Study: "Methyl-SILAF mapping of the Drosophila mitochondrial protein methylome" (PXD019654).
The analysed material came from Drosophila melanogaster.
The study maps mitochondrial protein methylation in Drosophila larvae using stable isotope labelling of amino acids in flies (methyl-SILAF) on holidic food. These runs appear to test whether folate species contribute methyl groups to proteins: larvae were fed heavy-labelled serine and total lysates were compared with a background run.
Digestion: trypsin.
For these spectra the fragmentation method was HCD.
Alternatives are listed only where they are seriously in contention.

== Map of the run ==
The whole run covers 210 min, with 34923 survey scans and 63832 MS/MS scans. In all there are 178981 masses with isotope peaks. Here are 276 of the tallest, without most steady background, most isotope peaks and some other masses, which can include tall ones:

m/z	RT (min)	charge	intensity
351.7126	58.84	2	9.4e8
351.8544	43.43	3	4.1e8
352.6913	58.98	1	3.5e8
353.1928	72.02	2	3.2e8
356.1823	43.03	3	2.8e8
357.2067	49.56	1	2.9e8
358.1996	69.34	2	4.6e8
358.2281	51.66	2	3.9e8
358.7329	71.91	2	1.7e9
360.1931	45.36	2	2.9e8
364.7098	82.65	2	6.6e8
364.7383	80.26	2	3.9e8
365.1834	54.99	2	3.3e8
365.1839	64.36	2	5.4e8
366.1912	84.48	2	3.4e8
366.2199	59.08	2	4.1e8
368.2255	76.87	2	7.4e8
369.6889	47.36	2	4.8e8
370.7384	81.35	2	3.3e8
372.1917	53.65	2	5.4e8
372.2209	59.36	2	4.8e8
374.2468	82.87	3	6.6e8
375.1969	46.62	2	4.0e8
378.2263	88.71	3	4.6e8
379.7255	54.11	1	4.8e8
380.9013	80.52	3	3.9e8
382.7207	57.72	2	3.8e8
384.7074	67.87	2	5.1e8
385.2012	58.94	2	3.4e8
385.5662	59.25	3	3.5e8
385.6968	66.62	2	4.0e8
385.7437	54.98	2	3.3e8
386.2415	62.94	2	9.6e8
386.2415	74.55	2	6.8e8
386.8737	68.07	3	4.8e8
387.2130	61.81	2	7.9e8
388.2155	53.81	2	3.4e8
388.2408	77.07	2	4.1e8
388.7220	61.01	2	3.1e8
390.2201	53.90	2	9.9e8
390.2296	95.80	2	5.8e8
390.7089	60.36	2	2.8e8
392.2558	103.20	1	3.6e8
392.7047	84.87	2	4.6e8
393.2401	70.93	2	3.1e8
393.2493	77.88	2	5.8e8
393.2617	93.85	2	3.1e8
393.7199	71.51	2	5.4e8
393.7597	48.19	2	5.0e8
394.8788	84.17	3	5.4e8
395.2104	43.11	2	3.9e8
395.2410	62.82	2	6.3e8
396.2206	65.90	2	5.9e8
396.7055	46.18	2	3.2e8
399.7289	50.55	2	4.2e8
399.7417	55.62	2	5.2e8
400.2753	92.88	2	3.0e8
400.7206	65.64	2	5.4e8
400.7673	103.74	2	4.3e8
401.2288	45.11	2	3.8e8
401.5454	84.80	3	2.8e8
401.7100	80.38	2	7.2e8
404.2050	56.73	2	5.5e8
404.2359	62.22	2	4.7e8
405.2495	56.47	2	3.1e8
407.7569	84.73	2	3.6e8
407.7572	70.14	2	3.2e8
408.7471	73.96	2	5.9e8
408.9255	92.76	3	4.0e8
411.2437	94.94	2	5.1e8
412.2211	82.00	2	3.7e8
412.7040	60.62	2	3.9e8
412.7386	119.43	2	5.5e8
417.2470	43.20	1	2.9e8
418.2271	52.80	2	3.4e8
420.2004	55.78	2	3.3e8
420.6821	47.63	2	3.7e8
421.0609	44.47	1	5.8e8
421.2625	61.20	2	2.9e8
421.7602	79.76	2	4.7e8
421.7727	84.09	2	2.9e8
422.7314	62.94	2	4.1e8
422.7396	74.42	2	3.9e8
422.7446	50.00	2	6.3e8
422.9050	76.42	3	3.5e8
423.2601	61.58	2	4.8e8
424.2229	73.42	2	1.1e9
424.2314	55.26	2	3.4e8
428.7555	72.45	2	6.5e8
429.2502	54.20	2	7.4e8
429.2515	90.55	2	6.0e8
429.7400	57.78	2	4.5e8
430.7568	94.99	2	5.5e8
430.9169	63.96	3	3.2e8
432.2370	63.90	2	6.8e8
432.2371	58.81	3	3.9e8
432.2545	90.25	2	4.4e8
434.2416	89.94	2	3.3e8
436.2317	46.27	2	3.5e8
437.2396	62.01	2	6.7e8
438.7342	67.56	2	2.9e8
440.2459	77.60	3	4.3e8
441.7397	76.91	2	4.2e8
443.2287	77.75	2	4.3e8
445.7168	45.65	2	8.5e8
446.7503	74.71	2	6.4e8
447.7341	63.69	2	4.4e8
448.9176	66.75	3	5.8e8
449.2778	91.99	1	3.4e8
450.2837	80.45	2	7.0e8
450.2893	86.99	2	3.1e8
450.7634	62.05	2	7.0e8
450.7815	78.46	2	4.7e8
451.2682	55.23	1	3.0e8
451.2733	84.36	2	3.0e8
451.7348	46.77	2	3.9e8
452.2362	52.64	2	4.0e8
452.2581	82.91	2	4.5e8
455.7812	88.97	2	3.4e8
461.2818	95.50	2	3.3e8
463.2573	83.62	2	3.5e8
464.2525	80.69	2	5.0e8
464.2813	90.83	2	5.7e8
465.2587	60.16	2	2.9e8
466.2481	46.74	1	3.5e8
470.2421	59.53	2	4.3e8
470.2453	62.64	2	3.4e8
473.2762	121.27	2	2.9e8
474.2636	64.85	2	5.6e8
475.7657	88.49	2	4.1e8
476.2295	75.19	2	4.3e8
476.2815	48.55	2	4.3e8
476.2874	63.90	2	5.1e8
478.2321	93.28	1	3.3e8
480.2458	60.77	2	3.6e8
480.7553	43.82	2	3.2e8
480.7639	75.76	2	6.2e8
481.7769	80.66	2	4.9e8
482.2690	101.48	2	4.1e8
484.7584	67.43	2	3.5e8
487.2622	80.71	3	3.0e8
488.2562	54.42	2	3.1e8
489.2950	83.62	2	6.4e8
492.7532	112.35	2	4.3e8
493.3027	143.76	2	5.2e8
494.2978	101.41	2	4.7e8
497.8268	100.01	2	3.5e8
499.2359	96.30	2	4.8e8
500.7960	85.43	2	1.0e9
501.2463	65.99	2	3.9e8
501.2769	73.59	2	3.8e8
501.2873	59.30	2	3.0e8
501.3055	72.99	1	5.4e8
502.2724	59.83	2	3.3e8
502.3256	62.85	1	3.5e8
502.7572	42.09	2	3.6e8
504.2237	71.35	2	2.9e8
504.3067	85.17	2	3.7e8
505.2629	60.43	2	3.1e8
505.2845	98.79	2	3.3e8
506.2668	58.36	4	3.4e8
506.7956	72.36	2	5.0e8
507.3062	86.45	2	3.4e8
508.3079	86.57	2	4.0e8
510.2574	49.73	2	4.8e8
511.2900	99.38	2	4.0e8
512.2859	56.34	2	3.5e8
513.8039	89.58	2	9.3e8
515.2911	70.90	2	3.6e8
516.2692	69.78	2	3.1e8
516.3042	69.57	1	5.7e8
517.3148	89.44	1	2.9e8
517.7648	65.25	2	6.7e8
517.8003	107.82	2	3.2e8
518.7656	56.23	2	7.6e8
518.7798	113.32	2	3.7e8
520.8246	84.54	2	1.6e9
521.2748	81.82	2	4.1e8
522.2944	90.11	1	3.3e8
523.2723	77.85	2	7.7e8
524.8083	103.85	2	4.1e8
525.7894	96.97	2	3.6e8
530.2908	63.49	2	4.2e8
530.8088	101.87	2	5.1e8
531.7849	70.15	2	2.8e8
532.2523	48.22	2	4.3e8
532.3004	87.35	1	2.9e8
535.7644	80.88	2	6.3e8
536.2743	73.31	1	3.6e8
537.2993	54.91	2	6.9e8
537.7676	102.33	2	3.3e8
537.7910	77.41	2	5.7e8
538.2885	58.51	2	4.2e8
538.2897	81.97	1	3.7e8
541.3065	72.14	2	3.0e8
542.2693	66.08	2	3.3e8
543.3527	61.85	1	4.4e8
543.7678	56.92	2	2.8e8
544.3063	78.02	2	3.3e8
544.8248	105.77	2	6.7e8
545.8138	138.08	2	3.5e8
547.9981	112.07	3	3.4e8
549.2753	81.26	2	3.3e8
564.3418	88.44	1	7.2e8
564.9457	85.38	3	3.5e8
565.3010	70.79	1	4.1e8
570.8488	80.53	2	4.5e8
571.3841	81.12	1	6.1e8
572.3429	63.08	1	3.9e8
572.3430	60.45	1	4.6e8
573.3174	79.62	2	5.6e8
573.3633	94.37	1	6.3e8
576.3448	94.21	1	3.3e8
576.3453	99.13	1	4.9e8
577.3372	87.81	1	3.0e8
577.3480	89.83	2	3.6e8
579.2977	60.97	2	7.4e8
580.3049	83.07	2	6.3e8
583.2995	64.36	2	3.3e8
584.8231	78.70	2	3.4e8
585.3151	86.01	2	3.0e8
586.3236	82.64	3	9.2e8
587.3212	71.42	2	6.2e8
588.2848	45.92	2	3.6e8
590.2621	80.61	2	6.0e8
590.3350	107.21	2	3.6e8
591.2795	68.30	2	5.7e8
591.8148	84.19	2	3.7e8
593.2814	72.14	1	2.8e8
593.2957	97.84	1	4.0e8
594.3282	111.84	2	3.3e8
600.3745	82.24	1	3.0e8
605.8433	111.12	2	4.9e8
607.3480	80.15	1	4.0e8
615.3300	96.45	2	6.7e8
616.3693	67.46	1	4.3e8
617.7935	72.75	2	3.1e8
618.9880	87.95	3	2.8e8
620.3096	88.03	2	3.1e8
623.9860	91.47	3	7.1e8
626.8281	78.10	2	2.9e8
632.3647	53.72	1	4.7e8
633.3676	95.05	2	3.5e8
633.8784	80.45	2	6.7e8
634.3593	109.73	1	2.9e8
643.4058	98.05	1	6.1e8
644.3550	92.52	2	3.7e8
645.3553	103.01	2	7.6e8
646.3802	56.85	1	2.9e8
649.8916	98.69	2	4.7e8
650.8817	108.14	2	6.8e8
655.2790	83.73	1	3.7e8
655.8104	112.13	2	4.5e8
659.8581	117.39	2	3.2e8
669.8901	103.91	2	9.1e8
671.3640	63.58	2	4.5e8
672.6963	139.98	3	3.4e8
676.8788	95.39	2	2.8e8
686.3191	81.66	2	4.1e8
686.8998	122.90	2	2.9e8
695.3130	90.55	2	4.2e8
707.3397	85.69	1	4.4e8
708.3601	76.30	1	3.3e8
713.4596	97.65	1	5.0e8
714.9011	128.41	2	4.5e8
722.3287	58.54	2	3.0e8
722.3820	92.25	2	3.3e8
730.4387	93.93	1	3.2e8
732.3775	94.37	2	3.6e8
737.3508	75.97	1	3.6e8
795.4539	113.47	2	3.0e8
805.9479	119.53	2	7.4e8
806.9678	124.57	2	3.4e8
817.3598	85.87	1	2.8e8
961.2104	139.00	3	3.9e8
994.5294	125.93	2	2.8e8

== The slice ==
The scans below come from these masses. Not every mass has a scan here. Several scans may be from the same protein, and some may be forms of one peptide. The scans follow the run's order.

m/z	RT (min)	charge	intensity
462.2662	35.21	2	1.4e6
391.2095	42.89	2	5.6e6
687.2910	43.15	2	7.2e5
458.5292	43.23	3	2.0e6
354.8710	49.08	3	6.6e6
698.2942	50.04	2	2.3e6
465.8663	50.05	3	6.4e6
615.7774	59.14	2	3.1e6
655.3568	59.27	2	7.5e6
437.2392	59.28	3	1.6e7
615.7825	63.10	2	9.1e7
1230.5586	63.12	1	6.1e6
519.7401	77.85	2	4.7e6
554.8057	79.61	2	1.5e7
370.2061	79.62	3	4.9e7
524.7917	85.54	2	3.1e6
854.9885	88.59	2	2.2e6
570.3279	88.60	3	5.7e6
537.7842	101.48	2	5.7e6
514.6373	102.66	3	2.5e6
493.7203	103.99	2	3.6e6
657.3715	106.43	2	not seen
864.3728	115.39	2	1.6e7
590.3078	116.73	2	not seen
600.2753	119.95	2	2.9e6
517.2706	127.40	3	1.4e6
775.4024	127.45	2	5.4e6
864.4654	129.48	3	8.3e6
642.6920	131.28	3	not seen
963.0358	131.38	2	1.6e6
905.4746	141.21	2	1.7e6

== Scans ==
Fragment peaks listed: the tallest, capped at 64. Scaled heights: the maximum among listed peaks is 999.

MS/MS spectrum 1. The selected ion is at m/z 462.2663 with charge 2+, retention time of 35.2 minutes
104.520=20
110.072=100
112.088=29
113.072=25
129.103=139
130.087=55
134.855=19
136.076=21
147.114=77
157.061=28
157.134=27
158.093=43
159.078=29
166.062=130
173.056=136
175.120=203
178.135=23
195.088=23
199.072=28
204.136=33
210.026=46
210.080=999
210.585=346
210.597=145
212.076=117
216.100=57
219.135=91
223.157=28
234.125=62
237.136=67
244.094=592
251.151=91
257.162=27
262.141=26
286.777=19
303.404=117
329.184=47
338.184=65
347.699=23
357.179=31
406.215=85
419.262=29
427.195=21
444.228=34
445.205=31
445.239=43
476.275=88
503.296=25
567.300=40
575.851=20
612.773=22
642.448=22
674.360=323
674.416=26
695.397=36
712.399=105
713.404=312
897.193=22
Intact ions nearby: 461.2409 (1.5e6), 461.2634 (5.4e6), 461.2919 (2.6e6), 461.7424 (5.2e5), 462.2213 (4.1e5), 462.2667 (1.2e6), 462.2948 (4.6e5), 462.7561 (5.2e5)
Shortlist: no confident match

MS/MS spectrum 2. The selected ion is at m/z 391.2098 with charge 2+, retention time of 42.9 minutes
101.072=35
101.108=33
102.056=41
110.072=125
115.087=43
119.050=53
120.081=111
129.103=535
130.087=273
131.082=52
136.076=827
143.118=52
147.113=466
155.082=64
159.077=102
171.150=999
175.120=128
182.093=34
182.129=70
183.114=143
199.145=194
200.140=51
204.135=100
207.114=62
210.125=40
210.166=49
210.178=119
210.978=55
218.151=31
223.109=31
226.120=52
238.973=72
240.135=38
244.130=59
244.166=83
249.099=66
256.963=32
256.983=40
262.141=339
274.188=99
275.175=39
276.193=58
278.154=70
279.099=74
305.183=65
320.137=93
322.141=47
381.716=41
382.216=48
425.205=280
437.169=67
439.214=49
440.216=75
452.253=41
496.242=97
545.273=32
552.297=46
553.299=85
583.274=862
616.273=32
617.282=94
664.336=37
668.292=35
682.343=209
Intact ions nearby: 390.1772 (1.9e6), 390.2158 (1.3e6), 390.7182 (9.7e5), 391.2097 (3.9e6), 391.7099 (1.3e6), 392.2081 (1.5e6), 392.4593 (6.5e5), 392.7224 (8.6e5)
Shortlist:
* VVSAYDK: 99%
Assigned peaks:
171.150,a_2
583.274,y_5
136.076,immonium Y
129.103,y_1-18
147.113,y_1
262.141,y_2
425.205,y_3
130.087,y_1-17
682.343,y_6
199.145,b_2
159.077,internal SA
496.242,y_4
279.099,internal YD
437.169,internal SAYD
244.130,y_2-18
131.082,internal SA-28
322.141,internal SAY
664.336,y_6-18
101.108,immonium K

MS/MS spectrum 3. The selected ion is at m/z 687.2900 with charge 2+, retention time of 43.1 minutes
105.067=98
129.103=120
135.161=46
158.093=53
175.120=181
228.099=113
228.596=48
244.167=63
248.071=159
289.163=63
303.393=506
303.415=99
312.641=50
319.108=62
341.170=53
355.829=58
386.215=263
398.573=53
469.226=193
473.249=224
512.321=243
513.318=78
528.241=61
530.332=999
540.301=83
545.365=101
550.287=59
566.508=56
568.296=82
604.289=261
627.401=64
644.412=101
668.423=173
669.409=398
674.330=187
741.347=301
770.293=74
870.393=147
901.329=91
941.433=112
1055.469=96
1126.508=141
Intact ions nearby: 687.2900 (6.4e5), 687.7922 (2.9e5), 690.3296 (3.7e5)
Shortlist:
* SC[Carbamidomethyl]ANAEHMSPGGR: 99%
Assigned peaks:
741.347,y_7
386.215,y_4
604.289,y_6
473.249,y_5
175.120,y_1
248.071,b_2
870.393,y_8
1126.508,y_11
941.433,y_9
1055.469,y_10
901.329,b_8
770.293,b_7
289.163,y_3
319.108,b_3
528.241,y_10^2
158.093,y_1-17

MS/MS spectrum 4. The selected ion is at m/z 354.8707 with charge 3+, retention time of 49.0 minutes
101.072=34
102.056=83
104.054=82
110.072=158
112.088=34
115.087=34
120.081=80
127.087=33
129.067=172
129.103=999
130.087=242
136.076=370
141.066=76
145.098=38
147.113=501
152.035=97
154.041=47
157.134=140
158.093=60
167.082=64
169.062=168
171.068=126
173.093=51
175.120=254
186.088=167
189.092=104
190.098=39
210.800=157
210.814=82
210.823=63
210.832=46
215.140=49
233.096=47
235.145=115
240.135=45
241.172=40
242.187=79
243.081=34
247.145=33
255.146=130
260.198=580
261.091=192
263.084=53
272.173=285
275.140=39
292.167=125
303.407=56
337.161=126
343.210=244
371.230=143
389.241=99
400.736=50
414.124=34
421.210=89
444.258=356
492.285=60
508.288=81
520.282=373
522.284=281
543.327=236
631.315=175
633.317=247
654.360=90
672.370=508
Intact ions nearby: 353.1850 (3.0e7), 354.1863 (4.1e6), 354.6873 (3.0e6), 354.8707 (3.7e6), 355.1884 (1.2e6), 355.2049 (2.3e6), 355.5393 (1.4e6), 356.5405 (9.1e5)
Shortlist:
* VYKEVTAPR: 99%
Assigned peaks:
672.370,y_6
520.282,b_4
136.076,immonium Y
444.258,y_4
272.173,y_2
175.120,y_1
343.210,y_3
543.327,y_5
255.146,y_2-17
235.145,a_2
654.360,y_6-18
421.210,internal YKE
102.056,immonium E
158.093,y_1-17
492.285,a_4
400.736,y_7^2
112.088,immonium R-17

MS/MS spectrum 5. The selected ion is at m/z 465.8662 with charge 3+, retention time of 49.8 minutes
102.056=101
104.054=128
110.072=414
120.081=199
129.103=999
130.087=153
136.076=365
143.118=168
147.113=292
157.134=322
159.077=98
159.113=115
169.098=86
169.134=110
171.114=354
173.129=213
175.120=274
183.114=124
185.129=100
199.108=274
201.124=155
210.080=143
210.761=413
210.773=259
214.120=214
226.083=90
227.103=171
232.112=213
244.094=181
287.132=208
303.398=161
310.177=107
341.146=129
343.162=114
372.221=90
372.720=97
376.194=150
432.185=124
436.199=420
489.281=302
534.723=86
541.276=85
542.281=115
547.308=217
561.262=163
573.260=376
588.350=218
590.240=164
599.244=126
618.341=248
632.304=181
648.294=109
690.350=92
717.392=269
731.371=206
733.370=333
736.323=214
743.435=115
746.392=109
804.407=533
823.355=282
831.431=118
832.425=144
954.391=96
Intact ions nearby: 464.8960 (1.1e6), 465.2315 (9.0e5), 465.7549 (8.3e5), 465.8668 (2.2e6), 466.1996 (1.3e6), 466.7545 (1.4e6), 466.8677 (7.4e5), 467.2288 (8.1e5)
Shortlist:
* TPENMSYHC[Carbamidomethyl]TR: 99%
Assigned peaks:
436.199,y_3
110.072,immonium H
573.260,y_4
136.076,immonium Y
171.114,a_2
823.355,y_6
175.120,y_1
199.108,b_2
736.323,y_5
287.132,y_4^2
590.240,y_9-18^2
341.146,internal PEN
104.054,immonium M
599.244,y_9^2
432.185,y_10^3
102.056,immonium E
954.391,y_7
534.723,y_8^2

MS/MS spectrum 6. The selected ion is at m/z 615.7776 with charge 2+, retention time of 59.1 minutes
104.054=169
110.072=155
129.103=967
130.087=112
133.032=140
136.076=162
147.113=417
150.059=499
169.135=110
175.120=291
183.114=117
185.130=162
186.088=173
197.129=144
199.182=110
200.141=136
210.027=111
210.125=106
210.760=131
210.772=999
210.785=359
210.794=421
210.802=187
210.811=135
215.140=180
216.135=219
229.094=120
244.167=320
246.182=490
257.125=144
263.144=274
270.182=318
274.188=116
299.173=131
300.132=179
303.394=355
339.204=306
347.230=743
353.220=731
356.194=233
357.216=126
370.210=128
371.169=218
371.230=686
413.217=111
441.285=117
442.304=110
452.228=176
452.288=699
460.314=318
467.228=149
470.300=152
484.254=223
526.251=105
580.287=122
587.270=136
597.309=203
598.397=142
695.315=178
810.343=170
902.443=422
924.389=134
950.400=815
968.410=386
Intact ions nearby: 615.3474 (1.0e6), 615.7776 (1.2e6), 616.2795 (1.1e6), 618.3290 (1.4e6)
Shortlist:
* SVHQQDDGTIM: 99%
Assigned peaks:
950.400,b_9-18
150.059,y_1
968.410,b_9
263.144,y_2
695.315,b_6
452.228,b_4
810.343,b_7
104.054,immonium M
110.072,immonium H
580.287,b_5

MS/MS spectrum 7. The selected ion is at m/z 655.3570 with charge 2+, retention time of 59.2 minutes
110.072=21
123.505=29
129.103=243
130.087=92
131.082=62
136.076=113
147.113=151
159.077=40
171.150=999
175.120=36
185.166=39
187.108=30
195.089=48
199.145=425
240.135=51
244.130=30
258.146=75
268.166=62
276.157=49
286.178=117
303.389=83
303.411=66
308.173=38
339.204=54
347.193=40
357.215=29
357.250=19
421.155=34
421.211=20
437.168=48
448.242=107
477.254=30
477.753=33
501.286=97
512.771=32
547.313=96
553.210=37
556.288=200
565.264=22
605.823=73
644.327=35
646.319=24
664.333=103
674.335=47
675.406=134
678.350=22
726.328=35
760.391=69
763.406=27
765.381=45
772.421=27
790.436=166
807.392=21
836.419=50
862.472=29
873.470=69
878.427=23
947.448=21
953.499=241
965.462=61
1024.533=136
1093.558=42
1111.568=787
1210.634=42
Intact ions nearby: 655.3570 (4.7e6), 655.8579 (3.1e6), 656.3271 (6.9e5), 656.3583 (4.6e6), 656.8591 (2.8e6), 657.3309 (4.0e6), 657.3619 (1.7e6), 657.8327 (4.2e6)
Against scan 2, this peptide measures about 528.29 Da heavier. Recurring here: scan 2's b_2 and y_1. Moved by the same mass: scan 2's y_2 to 790.436 (y_7 here), y_3 to 953.499 (y_8 here), y_4 to 1024.533 (y_9 here), y_5 to 1111.568 (y_10 here), y_6 to 1210.634 (y_11 here).
Shortlist:
* VVSAYDKVTAEK: 99%
Assigned peaks:
171.150,a_2
1111.568,y_10
199.145,b_2
129.103,y_1-18
953.499,y_8
556.288,y_10^2
790.436,y_7
147.113,y_1
1024.533,y_9
675.406,y_6
286.178,b_3
136.076,immonium Y
448.242,y_4
547.313,y_5
130.087,y_1-17
258.146,y_2-18
605.823,y_11^2
131.082,internal SA-28
268.166,b_3-18
339.204,b_4-18
276.157,y_2
437.168,internal SAYD
1210.634,y_11
1093.558,y_10-18
159.077,internal SA
347.193,y_3
477.753,y_8^2 isotope
512.771,y_9^2
244.130,internal DK
477.254,y_8^2
187.108,internal VS
862.472,b_8
357.215,b_4
763.406,b_7
772.421,y_7-18
421.211,internal VSAY

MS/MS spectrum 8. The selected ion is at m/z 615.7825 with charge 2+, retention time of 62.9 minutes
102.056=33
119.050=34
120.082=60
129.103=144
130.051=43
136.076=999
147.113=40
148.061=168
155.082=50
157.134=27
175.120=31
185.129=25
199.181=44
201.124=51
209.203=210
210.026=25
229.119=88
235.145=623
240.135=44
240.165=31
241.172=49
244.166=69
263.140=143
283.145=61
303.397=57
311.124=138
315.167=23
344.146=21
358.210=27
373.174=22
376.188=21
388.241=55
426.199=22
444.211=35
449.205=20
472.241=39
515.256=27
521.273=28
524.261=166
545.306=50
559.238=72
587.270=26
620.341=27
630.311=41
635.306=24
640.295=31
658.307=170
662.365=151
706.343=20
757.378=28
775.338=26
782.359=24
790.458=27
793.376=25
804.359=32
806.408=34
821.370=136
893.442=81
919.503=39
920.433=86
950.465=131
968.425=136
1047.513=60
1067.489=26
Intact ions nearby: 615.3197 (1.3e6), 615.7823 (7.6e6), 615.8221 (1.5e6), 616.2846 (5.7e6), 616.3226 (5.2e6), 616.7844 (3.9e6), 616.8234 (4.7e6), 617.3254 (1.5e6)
Shortlist:
* YVADKEDVYE: 99%
Assigned peaks:
136.076,immonium Y
235.145,a_2
148.061,y_1
263.140,b_2
311.124,y_2
821.370,b_7
968.425,y_8
920.433,b_8
130.051,y_1-18
472.241,internal KEDV
444.211,internal ADKE
102.056,immonium E
1067.489,y_9
793.376,a_7
782.359,y_6
315.167,internal ADK
373.174,internal DKE
344.146,internal EDV
449.205,b_4
706.343,b_6
Likely interfering peptide: LAPGSGEVYNPK, 2+, precursor 616.32. Ions: y_1 147.113, b_2 185.129, y_2 244.166, y_3 358.210, y_4 521.273, y_5 620.341, y_7 806.408, y_8 893.442, y_9 950.465, y_10 1047.513

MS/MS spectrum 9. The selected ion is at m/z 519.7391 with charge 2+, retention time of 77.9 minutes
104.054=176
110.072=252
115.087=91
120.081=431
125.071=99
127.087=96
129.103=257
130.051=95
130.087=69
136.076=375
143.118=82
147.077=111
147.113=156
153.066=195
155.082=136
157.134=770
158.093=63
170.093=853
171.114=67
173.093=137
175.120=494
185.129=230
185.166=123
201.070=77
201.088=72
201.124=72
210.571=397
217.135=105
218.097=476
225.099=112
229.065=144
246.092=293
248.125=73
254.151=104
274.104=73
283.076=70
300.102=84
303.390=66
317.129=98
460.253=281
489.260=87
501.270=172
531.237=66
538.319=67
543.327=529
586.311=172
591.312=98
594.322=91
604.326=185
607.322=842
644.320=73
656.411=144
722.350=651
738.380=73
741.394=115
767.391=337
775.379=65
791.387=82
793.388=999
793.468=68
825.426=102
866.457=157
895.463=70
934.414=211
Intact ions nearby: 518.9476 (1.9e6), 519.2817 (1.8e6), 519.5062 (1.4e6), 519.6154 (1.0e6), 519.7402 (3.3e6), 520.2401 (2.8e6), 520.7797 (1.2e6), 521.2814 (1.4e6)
Shortlist:
* NMADFGVER: 99%
Assigned peaks:
793.388,y_7
607.322,y_5
722.350,y_6
175.120,y_1
218.097,a_2
120.081,immonium F
246.092,b_2
460.253,y_4
104.054,immonium M
229.065,b_2-17
317.129,b_3
300.102,b_3-17
775.379,y_7-18
158.093,y_1-17

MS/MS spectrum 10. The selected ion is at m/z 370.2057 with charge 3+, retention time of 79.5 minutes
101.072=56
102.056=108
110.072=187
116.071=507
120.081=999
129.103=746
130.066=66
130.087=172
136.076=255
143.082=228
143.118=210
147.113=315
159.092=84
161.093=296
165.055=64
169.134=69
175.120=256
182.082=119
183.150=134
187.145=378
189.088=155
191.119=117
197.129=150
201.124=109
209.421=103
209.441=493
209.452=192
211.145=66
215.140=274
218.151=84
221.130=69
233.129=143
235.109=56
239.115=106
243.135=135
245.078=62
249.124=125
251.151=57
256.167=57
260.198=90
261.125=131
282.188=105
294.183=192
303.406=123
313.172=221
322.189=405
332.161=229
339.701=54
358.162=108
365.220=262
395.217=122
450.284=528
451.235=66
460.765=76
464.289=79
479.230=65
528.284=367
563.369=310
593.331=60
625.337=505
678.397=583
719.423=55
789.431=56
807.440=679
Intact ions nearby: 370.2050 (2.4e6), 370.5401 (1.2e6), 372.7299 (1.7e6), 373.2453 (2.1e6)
Shortlist:
* STIEDIKFR: 99%
Assigned peaks:
120.081,immonium F
807.440,y_6
678.397,y_5
450.284,y_3
322.189,y_2
563.369,y_4
161.093,a_2
175.120,y_1
189.088,b_2
395.217,y_6-18^2
358.162,internal IED
102.056,immonium E
282.188,y_4^2
460.765,y_7^2
789.431,y_6-18
339.701,y_5^2

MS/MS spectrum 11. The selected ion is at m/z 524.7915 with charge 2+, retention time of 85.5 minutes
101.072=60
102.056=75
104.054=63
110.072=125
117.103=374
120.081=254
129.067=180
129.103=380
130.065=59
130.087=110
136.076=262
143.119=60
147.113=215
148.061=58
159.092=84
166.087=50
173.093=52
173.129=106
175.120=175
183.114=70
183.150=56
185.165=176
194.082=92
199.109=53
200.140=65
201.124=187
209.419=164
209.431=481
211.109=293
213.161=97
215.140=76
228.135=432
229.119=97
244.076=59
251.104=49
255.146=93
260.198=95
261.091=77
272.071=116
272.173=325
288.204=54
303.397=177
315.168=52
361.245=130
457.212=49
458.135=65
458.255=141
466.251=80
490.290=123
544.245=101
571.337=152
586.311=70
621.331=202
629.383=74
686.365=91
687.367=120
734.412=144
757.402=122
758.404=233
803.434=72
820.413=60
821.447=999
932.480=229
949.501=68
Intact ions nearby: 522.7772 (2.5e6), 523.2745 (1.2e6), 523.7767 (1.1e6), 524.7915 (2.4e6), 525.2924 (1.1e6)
Shortlist:
* VQSLMETIK: 99%
Assigned peaks:
821.447,y_7
228.135,b_2
129.103,y_1-18
211.109,b_2-17
932.480,y_8-17
147.113,y_1
621.331,y_5
734.412,y_6
361.245,y_3
490.290,y_4
130.087,y_1-17
260.198,y_2
466.251,y_8-18^2
102.056,immonium E
803.434,y_7-18
949.501,y_8
200.140,a_2
104.054,immonium M
101.072,immonium Q
315.168,b_3

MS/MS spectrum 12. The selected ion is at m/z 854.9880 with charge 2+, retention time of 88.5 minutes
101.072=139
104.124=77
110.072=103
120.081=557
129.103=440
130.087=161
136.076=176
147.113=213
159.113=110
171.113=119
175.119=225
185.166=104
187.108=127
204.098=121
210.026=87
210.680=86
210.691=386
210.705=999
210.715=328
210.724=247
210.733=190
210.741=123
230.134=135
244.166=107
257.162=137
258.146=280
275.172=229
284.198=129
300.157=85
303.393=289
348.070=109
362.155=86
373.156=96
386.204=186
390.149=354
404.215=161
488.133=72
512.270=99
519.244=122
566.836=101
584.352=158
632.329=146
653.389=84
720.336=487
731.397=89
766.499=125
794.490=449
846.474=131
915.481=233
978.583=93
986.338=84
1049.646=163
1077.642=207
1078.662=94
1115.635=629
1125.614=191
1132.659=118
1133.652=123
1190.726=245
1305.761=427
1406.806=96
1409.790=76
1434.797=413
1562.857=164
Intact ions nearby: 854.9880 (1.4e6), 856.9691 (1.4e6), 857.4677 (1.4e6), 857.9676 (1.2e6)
Shortlist:
* SVIQRPIPSVLDEQK: 99%
Assigned peaks:
794.490,b_7
129.103,y_1-18
1305.761,b_12
1434.797,b_13
258.146,y_2-17
1190.726,b_11
915.481,y_8
275.172,y_2
147.113,y_1
1077.642,b_10
1125.614,y_10
386.204,y_3-18
1562.857,b_14
1049.646,a_10
130.087,y_1-17
404.215,y_3
584.352,b_5
632.329,y_5
101.072,immonium Q
257.162,y_2-18
846.474,prec-17^2
187.108,b_2
766.499,a_7
519.244,y_4
159.113,a_2
512.270,internal PSVLD
1406.806,a_13
978.583,b_9
731.397,y_6
653.389,b_12^2
1409.790,y_12

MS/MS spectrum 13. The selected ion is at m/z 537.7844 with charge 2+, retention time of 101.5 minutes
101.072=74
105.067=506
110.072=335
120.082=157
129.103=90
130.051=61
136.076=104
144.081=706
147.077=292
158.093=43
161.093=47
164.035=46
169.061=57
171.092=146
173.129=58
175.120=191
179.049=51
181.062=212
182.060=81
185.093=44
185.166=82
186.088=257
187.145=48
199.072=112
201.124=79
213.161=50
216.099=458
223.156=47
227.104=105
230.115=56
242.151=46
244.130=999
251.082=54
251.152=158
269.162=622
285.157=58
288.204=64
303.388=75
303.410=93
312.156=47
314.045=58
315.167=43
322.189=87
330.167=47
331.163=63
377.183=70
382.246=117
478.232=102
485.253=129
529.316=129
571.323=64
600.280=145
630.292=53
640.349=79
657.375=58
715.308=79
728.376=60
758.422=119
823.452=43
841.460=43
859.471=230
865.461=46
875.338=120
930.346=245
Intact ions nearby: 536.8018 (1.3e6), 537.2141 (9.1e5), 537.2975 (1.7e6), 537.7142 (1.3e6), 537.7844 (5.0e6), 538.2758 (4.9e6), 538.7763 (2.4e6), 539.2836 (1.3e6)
Shortlist:
* SQTTQFIHL: 99%
Assigned peaks:
269.162,y_2
216.099,b_2
110.072,immonium H
859.471,y_7
251.152,y_2-18
120.082,immonium F
529.316,y_4
758.422,y_6
382.246,y_3
199.072,b_2-17
478.232,internal TTQF
640.349,y_5-17
101.072,immonium Q
377.183,internal TQF
331.163,internal QTT
657.375,y_5
841.460,y_7-18

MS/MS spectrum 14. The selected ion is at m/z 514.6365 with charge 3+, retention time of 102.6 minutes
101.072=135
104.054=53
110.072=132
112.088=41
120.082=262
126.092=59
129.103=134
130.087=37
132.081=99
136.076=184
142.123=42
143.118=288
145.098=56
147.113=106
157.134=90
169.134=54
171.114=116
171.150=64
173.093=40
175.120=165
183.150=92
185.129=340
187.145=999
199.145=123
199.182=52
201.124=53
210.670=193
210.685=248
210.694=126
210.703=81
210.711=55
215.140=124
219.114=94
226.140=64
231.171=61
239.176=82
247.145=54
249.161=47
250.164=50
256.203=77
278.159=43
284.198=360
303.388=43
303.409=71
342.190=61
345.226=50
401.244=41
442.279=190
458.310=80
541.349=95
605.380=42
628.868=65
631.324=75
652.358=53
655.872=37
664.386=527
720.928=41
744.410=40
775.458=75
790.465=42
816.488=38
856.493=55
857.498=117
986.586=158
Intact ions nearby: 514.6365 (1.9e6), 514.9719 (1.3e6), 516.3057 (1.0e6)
Shortlist:
* TIANRPVNAFLGIR: 99%
Assigned peaks:
187.145,a_2
664.386,y_12^2
284.198,internal LGI
120.082,immonium F
175.120,y_1
986.586,y_9
215.140,b_2
458.310,y_4
628.868,y_11^2
342.190,internal ANR
345.226,y_3
605.380,y_5
790.465,y_7
112.088,immonium R-17
720.928,y_13^2
655.872,y_12-17^2

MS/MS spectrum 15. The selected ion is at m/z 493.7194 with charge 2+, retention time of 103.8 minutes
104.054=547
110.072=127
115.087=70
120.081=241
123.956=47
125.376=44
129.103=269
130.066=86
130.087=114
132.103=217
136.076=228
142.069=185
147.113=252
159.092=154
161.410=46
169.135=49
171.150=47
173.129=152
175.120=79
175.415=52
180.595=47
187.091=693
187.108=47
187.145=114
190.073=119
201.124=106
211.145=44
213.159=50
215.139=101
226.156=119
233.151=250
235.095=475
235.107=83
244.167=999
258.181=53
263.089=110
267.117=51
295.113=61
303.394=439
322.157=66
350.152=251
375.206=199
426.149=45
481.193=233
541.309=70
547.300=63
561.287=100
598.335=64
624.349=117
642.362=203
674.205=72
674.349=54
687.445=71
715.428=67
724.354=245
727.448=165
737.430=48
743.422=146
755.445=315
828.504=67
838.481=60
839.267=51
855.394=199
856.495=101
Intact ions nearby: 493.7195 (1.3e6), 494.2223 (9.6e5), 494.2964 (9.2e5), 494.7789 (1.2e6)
Shortlist:
* MMYWMPK: 99%
Assigned peaks:
244.167,y_2
104.054,immonium M
235.095,a_2
129.103,y_1-18
147.113,y_1
724.354,y_5
481.193,internal MYW
136.076,immonium Y
375.206,y_3
855.394,y_6
159.092,immonium W
226.156,y_2-18
130.087,y_1-17
263.089,b_2
561.287,y_4
426.149,b_3

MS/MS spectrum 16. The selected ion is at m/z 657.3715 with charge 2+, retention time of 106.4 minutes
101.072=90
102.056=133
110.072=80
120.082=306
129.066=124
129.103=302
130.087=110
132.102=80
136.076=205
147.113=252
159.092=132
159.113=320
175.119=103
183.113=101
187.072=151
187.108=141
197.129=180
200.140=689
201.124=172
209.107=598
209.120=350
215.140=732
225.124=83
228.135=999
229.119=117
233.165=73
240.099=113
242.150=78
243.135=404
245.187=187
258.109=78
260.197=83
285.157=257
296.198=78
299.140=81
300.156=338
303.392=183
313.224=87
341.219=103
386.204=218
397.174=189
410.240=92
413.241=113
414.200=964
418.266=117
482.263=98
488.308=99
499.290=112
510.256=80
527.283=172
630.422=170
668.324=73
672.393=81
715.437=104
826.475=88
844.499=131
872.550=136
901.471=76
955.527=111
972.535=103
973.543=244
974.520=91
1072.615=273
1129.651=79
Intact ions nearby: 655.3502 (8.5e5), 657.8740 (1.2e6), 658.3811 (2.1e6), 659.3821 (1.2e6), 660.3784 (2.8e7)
Shortlist:
* EIVEQNLDLLK: 99%
Assigned peaks:
215.140,a_2
243.135,b_2
129.103,y_1-18
147.113,y_1
102.056,a_1
130.087,y_1-17
715.437,y_6
972.535,y_8
488.308,y_4
101.072,immonium Q
826.475,y_7-17
225.124,b_2-18
260.197,y_2

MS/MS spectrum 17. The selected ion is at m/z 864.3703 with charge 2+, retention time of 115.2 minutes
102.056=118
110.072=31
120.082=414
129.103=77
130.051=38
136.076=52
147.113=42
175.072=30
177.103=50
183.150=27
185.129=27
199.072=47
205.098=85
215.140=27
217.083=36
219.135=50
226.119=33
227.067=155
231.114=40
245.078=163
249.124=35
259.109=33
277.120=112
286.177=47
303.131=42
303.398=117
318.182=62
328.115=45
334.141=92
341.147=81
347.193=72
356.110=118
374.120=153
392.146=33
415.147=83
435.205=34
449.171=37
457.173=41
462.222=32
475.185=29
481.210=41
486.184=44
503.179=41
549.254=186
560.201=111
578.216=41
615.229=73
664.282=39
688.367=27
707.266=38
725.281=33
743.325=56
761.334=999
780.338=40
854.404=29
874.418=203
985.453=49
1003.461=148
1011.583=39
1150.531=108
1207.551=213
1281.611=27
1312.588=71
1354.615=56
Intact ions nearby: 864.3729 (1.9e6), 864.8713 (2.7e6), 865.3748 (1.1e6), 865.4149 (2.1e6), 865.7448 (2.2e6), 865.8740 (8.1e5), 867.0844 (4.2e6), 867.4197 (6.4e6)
Shortlist:
* EDEFGFEIPDSDAEK: 99%
Assigned peaks:
761.334,y_7
120.082,immonium F
1207.551,y_11
874.418,y_8
549.254,y_5
245.078,b_2
227.067,b_2-18
374.120,b_3
1003.461,y_9
356.110,b_3-18
102.056,a_1
277.120,internal EF
560.201,b_5-18
1150.531,y_10
334.141,internal EFG
205.098,internal FG
415.147,internal PDSD
129.103,y_1-18
615.229,internal PDSDAE
347.193,y_3
1354.615,y_12
743.325,y_7-18
177.103,internal FG-28
985.453,y_9-18
486.184,internal PDSDA
147.113,y_1
578.216,b_5
481.210,internal EFGF
503.179,b_4-18
664.282,y_6
707.266,b_6-18
449.171,internal DEFG
217.083,a_2
249.124,internal EF-28
392.146,internal DEF
259.109,internal EF-18
725.281,b_6
462.222,y_4

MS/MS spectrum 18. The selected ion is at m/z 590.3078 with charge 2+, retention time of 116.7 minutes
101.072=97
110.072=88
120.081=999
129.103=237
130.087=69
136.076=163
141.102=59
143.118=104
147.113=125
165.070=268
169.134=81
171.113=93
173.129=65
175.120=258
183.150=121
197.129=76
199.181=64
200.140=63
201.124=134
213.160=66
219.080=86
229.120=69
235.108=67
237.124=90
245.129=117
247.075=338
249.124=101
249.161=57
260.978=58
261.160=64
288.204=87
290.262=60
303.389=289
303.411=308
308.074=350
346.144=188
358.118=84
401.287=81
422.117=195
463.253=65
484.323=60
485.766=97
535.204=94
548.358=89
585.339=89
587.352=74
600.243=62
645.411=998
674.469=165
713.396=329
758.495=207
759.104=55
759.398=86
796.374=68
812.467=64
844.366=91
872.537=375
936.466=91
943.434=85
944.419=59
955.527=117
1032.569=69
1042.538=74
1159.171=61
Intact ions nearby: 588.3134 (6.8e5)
Shortlist:
* M[Oxidation]C[Carbamidomethyl]NLPFLIR: 99%
Assigned peaks:
120.081,immonium F
645.411,y_5
872.537,y_7
308.074,b_2
175.120,y_1
758.495,y_6
422.117,b_3
535.204,b_4
548.358,y_4
288.204,y_2
358.118,b_3-64
401.287,y_3
1032.569,y_8

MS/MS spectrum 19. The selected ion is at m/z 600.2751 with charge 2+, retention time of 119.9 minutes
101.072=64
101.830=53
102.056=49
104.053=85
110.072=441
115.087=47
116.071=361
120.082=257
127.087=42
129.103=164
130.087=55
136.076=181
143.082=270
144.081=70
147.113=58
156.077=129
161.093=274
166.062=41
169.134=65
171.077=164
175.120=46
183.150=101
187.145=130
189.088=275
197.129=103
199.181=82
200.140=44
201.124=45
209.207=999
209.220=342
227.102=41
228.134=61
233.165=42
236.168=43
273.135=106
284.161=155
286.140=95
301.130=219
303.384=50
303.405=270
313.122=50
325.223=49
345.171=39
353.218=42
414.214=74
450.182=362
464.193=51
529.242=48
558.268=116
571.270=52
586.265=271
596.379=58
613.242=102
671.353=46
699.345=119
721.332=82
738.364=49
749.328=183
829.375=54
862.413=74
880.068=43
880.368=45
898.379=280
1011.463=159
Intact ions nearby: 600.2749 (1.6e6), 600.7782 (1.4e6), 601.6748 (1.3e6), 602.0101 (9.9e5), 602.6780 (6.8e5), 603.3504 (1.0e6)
Shortlist:
* STLGDLYHYM: 99%
Assigned peaks:
110.072,immonium H
450.182,y_3
898.379,y_7
189.088,b_2
161.093,a_2
136.076,immonium Y
171.077,b_2-18
1011.463,y_8
284.161,b_3-18
613.242,y_4
286.140,internal LGD
104.053,immonium M
414.214,internal LYH
464.193,internal YHY
313.122,y_2
529.242,internal DLYH
880.368,y_7-18

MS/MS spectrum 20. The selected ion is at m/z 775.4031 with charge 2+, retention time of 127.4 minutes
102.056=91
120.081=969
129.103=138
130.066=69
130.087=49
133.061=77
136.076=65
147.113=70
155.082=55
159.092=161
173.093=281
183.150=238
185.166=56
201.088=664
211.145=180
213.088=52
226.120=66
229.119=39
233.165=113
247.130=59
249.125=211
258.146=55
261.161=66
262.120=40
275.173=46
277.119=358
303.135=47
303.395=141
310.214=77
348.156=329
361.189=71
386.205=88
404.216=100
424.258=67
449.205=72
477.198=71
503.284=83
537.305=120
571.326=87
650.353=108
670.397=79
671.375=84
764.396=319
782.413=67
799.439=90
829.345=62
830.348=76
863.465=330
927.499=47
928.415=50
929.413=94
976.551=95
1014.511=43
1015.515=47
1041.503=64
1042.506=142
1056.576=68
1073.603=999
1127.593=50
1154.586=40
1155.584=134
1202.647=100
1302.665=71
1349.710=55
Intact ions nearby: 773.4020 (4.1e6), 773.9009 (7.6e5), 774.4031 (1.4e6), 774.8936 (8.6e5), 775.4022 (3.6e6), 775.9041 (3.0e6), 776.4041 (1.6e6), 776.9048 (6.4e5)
Shortlist:
* AEFEPIVNFVEQK: 99%
Assigned peaks:
1073.603,y_9
120.081,immonium F
201.088,b_2
277.119,internal EF
863.465,y_7
348.156,b_3
764.396,y_6
173.093,a_2
183.150,internal PI-28
249.125,internal EF-28
211.145,internal PI
129.103,y_1-18
537.305,y_9^2
650.353,y_5
404.216,y_3
1202.647,y_10
976.551,y_8
102.056,immonium E
386.205,y_3-18
571.326,internal PIVNF
503.284,y_4
670.397,internal PIVNFV
310.214,internal PIV
449.205,a_4
361.189,internal VNF
477.198,b_4
147.113,y_1
1056.576,y_9-17
424.258,internal PIVN
258.146,y_2-17
1349.710,y_11
130.087,y_1-17
275.173,y_2
262.120,internal NF
229.119,internal VE

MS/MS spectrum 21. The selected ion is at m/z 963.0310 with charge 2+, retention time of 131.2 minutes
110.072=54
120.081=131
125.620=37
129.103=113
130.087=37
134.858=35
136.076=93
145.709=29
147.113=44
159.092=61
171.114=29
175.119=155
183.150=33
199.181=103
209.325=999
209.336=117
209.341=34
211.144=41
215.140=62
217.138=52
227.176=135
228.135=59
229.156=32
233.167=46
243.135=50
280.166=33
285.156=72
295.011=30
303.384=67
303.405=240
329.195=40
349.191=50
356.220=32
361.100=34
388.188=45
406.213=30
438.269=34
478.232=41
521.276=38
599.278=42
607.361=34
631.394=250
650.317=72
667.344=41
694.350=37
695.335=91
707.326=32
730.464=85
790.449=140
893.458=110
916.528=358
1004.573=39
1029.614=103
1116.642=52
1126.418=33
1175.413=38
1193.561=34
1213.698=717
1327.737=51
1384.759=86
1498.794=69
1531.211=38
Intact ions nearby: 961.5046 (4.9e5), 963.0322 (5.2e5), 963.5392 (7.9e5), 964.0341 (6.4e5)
Shortlist:
* LLEANGNPSIGEVPVLFR: 99%
Assigned peaks:
1213.698,y_11
916.528,y_8
631.394,y_5
175.119,y_1
227.176,b_2
120.081,immonium F
199.181,a_2
1029.614,y_9
695.335,b_7-17
1384.759,y_13
730.464,y_6
1498.794,y_14
215.140,internal LE-28
1116.642,y_10
1327.737,y_12
243.135,internal LE
694.350,b_7-18
356.220,b_3
171.114,internal IG

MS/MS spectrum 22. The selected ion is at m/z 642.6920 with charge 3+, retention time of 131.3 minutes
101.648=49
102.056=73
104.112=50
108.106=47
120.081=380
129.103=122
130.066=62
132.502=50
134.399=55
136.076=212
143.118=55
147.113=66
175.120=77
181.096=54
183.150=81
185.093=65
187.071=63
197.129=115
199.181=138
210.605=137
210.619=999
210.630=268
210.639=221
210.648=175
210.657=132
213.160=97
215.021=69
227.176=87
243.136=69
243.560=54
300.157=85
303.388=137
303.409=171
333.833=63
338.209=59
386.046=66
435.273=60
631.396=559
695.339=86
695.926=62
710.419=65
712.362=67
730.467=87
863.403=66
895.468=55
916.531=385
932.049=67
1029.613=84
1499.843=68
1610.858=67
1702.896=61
Shortlist:
* LLEANGNPSIGEVPVLFR with an M+1 precursor: 90%
Assigned peaks:
631.396,y_5
916.531,y_8
120.081,immonium F
199.181,a_2
730.467,y_6
227.176,b_2
695.339,b_7-17
300.157,internal IGE
1029.613,y_9
175.120,y_1
102.056,immonium E
712.362,b_7
435.273,y_3
338.209,b_3-18

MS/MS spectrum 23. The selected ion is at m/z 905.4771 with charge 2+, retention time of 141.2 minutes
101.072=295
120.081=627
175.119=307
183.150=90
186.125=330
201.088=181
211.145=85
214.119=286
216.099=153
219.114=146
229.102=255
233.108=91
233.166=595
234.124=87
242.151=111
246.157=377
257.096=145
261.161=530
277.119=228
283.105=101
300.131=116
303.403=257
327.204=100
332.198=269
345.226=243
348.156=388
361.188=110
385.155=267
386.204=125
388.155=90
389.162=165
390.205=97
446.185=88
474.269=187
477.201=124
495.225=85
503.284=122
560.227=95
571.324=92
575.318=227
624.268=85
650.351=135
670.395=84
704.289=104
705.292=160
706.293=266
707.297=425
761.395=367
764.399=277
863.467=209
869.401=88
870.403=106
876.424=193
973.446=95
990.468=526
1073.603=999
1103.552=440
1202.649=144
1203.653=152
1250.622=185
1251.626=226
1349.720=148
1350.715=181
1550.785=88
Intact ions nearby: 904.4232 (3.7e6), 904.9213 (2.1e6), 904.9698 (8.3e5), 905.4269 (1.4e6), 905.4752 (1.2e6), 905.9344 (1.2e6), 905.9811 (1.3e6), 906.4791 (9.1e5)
Against scan 20, the neutral mass is about 260.15 Da heavier. Recurring here: that scan's y_4, y_5, y_6, y_7, y_9, y_10 and y_11.
Shortlist:
* IFAEFEPIVNFVEQK: 99%
Assigned peaks:
1073.603,y_9
120.081,immonium F
233.166,a_2
261.161,b_2
348.156,internal FAE
101.072,immonium Q
764.399,y_6
332.198,b_3
863.467,y_7
1350.715,y_11 isotope
1203.653,y_10 isotope
1349.720,y_11
1202.649,y_10
650.351,y_5
386.204,y_3-18
477.201,internal AEFE
503.284,y_4
361.188,internal VNF
327.204,internal IVN
571.324,internal PIVNF
495.225,internal FAEF
670.395,internal PIVNFV

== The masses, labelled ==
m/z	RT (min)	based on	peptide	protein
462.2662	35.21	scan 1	unknown	-
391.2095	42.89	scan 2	VVSAYDK	Acyl carrier protein (A0A1B2AKC6)
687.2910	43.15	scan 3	SC[Carbamidomethyl]ANAEHMSPGGR	Mtx2
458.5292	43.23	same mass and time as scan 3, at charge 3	SC[Carbamidomethyl]ANAEHMSPGGR	Mtx2
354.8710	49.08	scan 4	VYKEVTAPR	Mtx2
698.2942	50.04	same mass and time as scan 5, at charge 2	TPENMSYHC[Carbamidomethyl]TR	Lamp1
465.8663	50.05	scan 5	TPENMSYHC[Carbamidomethyl]TR	Lamp1
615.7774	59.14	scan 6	SVHQQDDGTIM	ECSIT
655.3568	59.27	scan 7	VVSAYDKVTAEK	Acyl carrier protein (A0A1B2AKC6)
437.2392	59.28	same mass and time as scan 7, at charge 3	VVSAYDKVTAEK	Acyl carrier protein (A0A1B2AKC6)
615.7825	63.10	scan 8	YVADKEDVYE	Acyl carrier protein (A0A1B2AKC6)
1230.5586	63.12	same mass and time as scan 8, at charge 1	YVADKEDVYE	Acyl carrier protein (A0A1B2AKC6)
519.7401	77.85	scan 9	NMADFGVER	ECSIT
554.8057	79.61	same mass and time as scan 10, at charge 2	STIEDIKFR	Acyl carrier protein (A0A1B2AKC6)
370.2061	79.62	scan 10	STIEDIKFR	Acyl carrier protein (A0A1B2AKC6)
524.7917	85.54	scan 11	VQSLMETIK	Srx
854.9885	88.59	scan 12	SVIQRPIPSVLDEQK	Srx
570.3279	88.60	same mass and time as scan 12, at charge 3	SVIQRPIPSVLDEQK	Srx
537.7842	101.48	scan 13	SQTTQFIHL	Lamp1
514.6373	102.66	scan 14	TIANRPVNAFLGIR	Glt
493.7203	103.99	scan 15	MMYWMPK	ECSIT
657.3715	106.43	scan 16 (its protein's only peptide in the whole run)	EIVEQNLDLLK	sturkopf (rests on one peptide)
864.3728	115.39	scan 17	EDEFGFEIPDSDAEK	Acyl carrier protein (A0A1B2AKC6)
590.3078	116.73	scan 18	M[Oxidation]C[Carbamidomethyl]NLPFLIR	Mtx2
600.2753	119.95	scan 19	STLGDLYHYM	Srx
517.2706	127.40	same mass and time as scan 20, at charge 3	AEFEPIVNFVEQK	Mtx2
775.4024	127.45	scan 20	AEFEPIVNFVEQK	Mtx2
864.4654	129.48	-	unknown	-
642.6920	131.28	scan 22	LLEANGNPSIGEVPVLFR with an M+1 precursor	ECSIT
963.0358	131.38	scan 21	LLEANGNPSIGEVPVLFR	ECSIT
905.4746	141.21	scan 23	IFAEFEPIVNFVEQK	Mtx2

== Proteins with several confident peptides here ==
- Scans 2, 7, 8, 10 and 17: 5 peptides of Acyl carrier protein (A0A1B2AKC6). These scans cover residues 61-69, 73-84, 110-124 and 134-143 of its 143 residues.
- Scans 3, 4, 18, 20 and 23: 5 peptides of LD33138p (Mtx2, Q9VW58). These scans cover residues 52-73, 86-100 and 141-149 of its 269 residues.
- Scans 5 and 13: 2 peptides of Lysosome-associated membrane glycoprotein 5 (Lamp1, Q8SZP0). These scans cover residues 155-163 and 222-232 of its 318 residues.
- Scans 6, 9, 15, 21 and 22: 4 peptides of Evolutionarily conserved signaling intermediate in Toll pathway, mitochondrial (ECSIT, Q9U6M0). These scans cover residues 96-104, 180-186, 327-337 and 356-373 of its 409 residues.
- Scans 11, 12 and 19: 3 peptides of Sulfiredoxin (Srx, Q9VX10). These scans cover residues 69-92 and 144-153 of its 162 residues.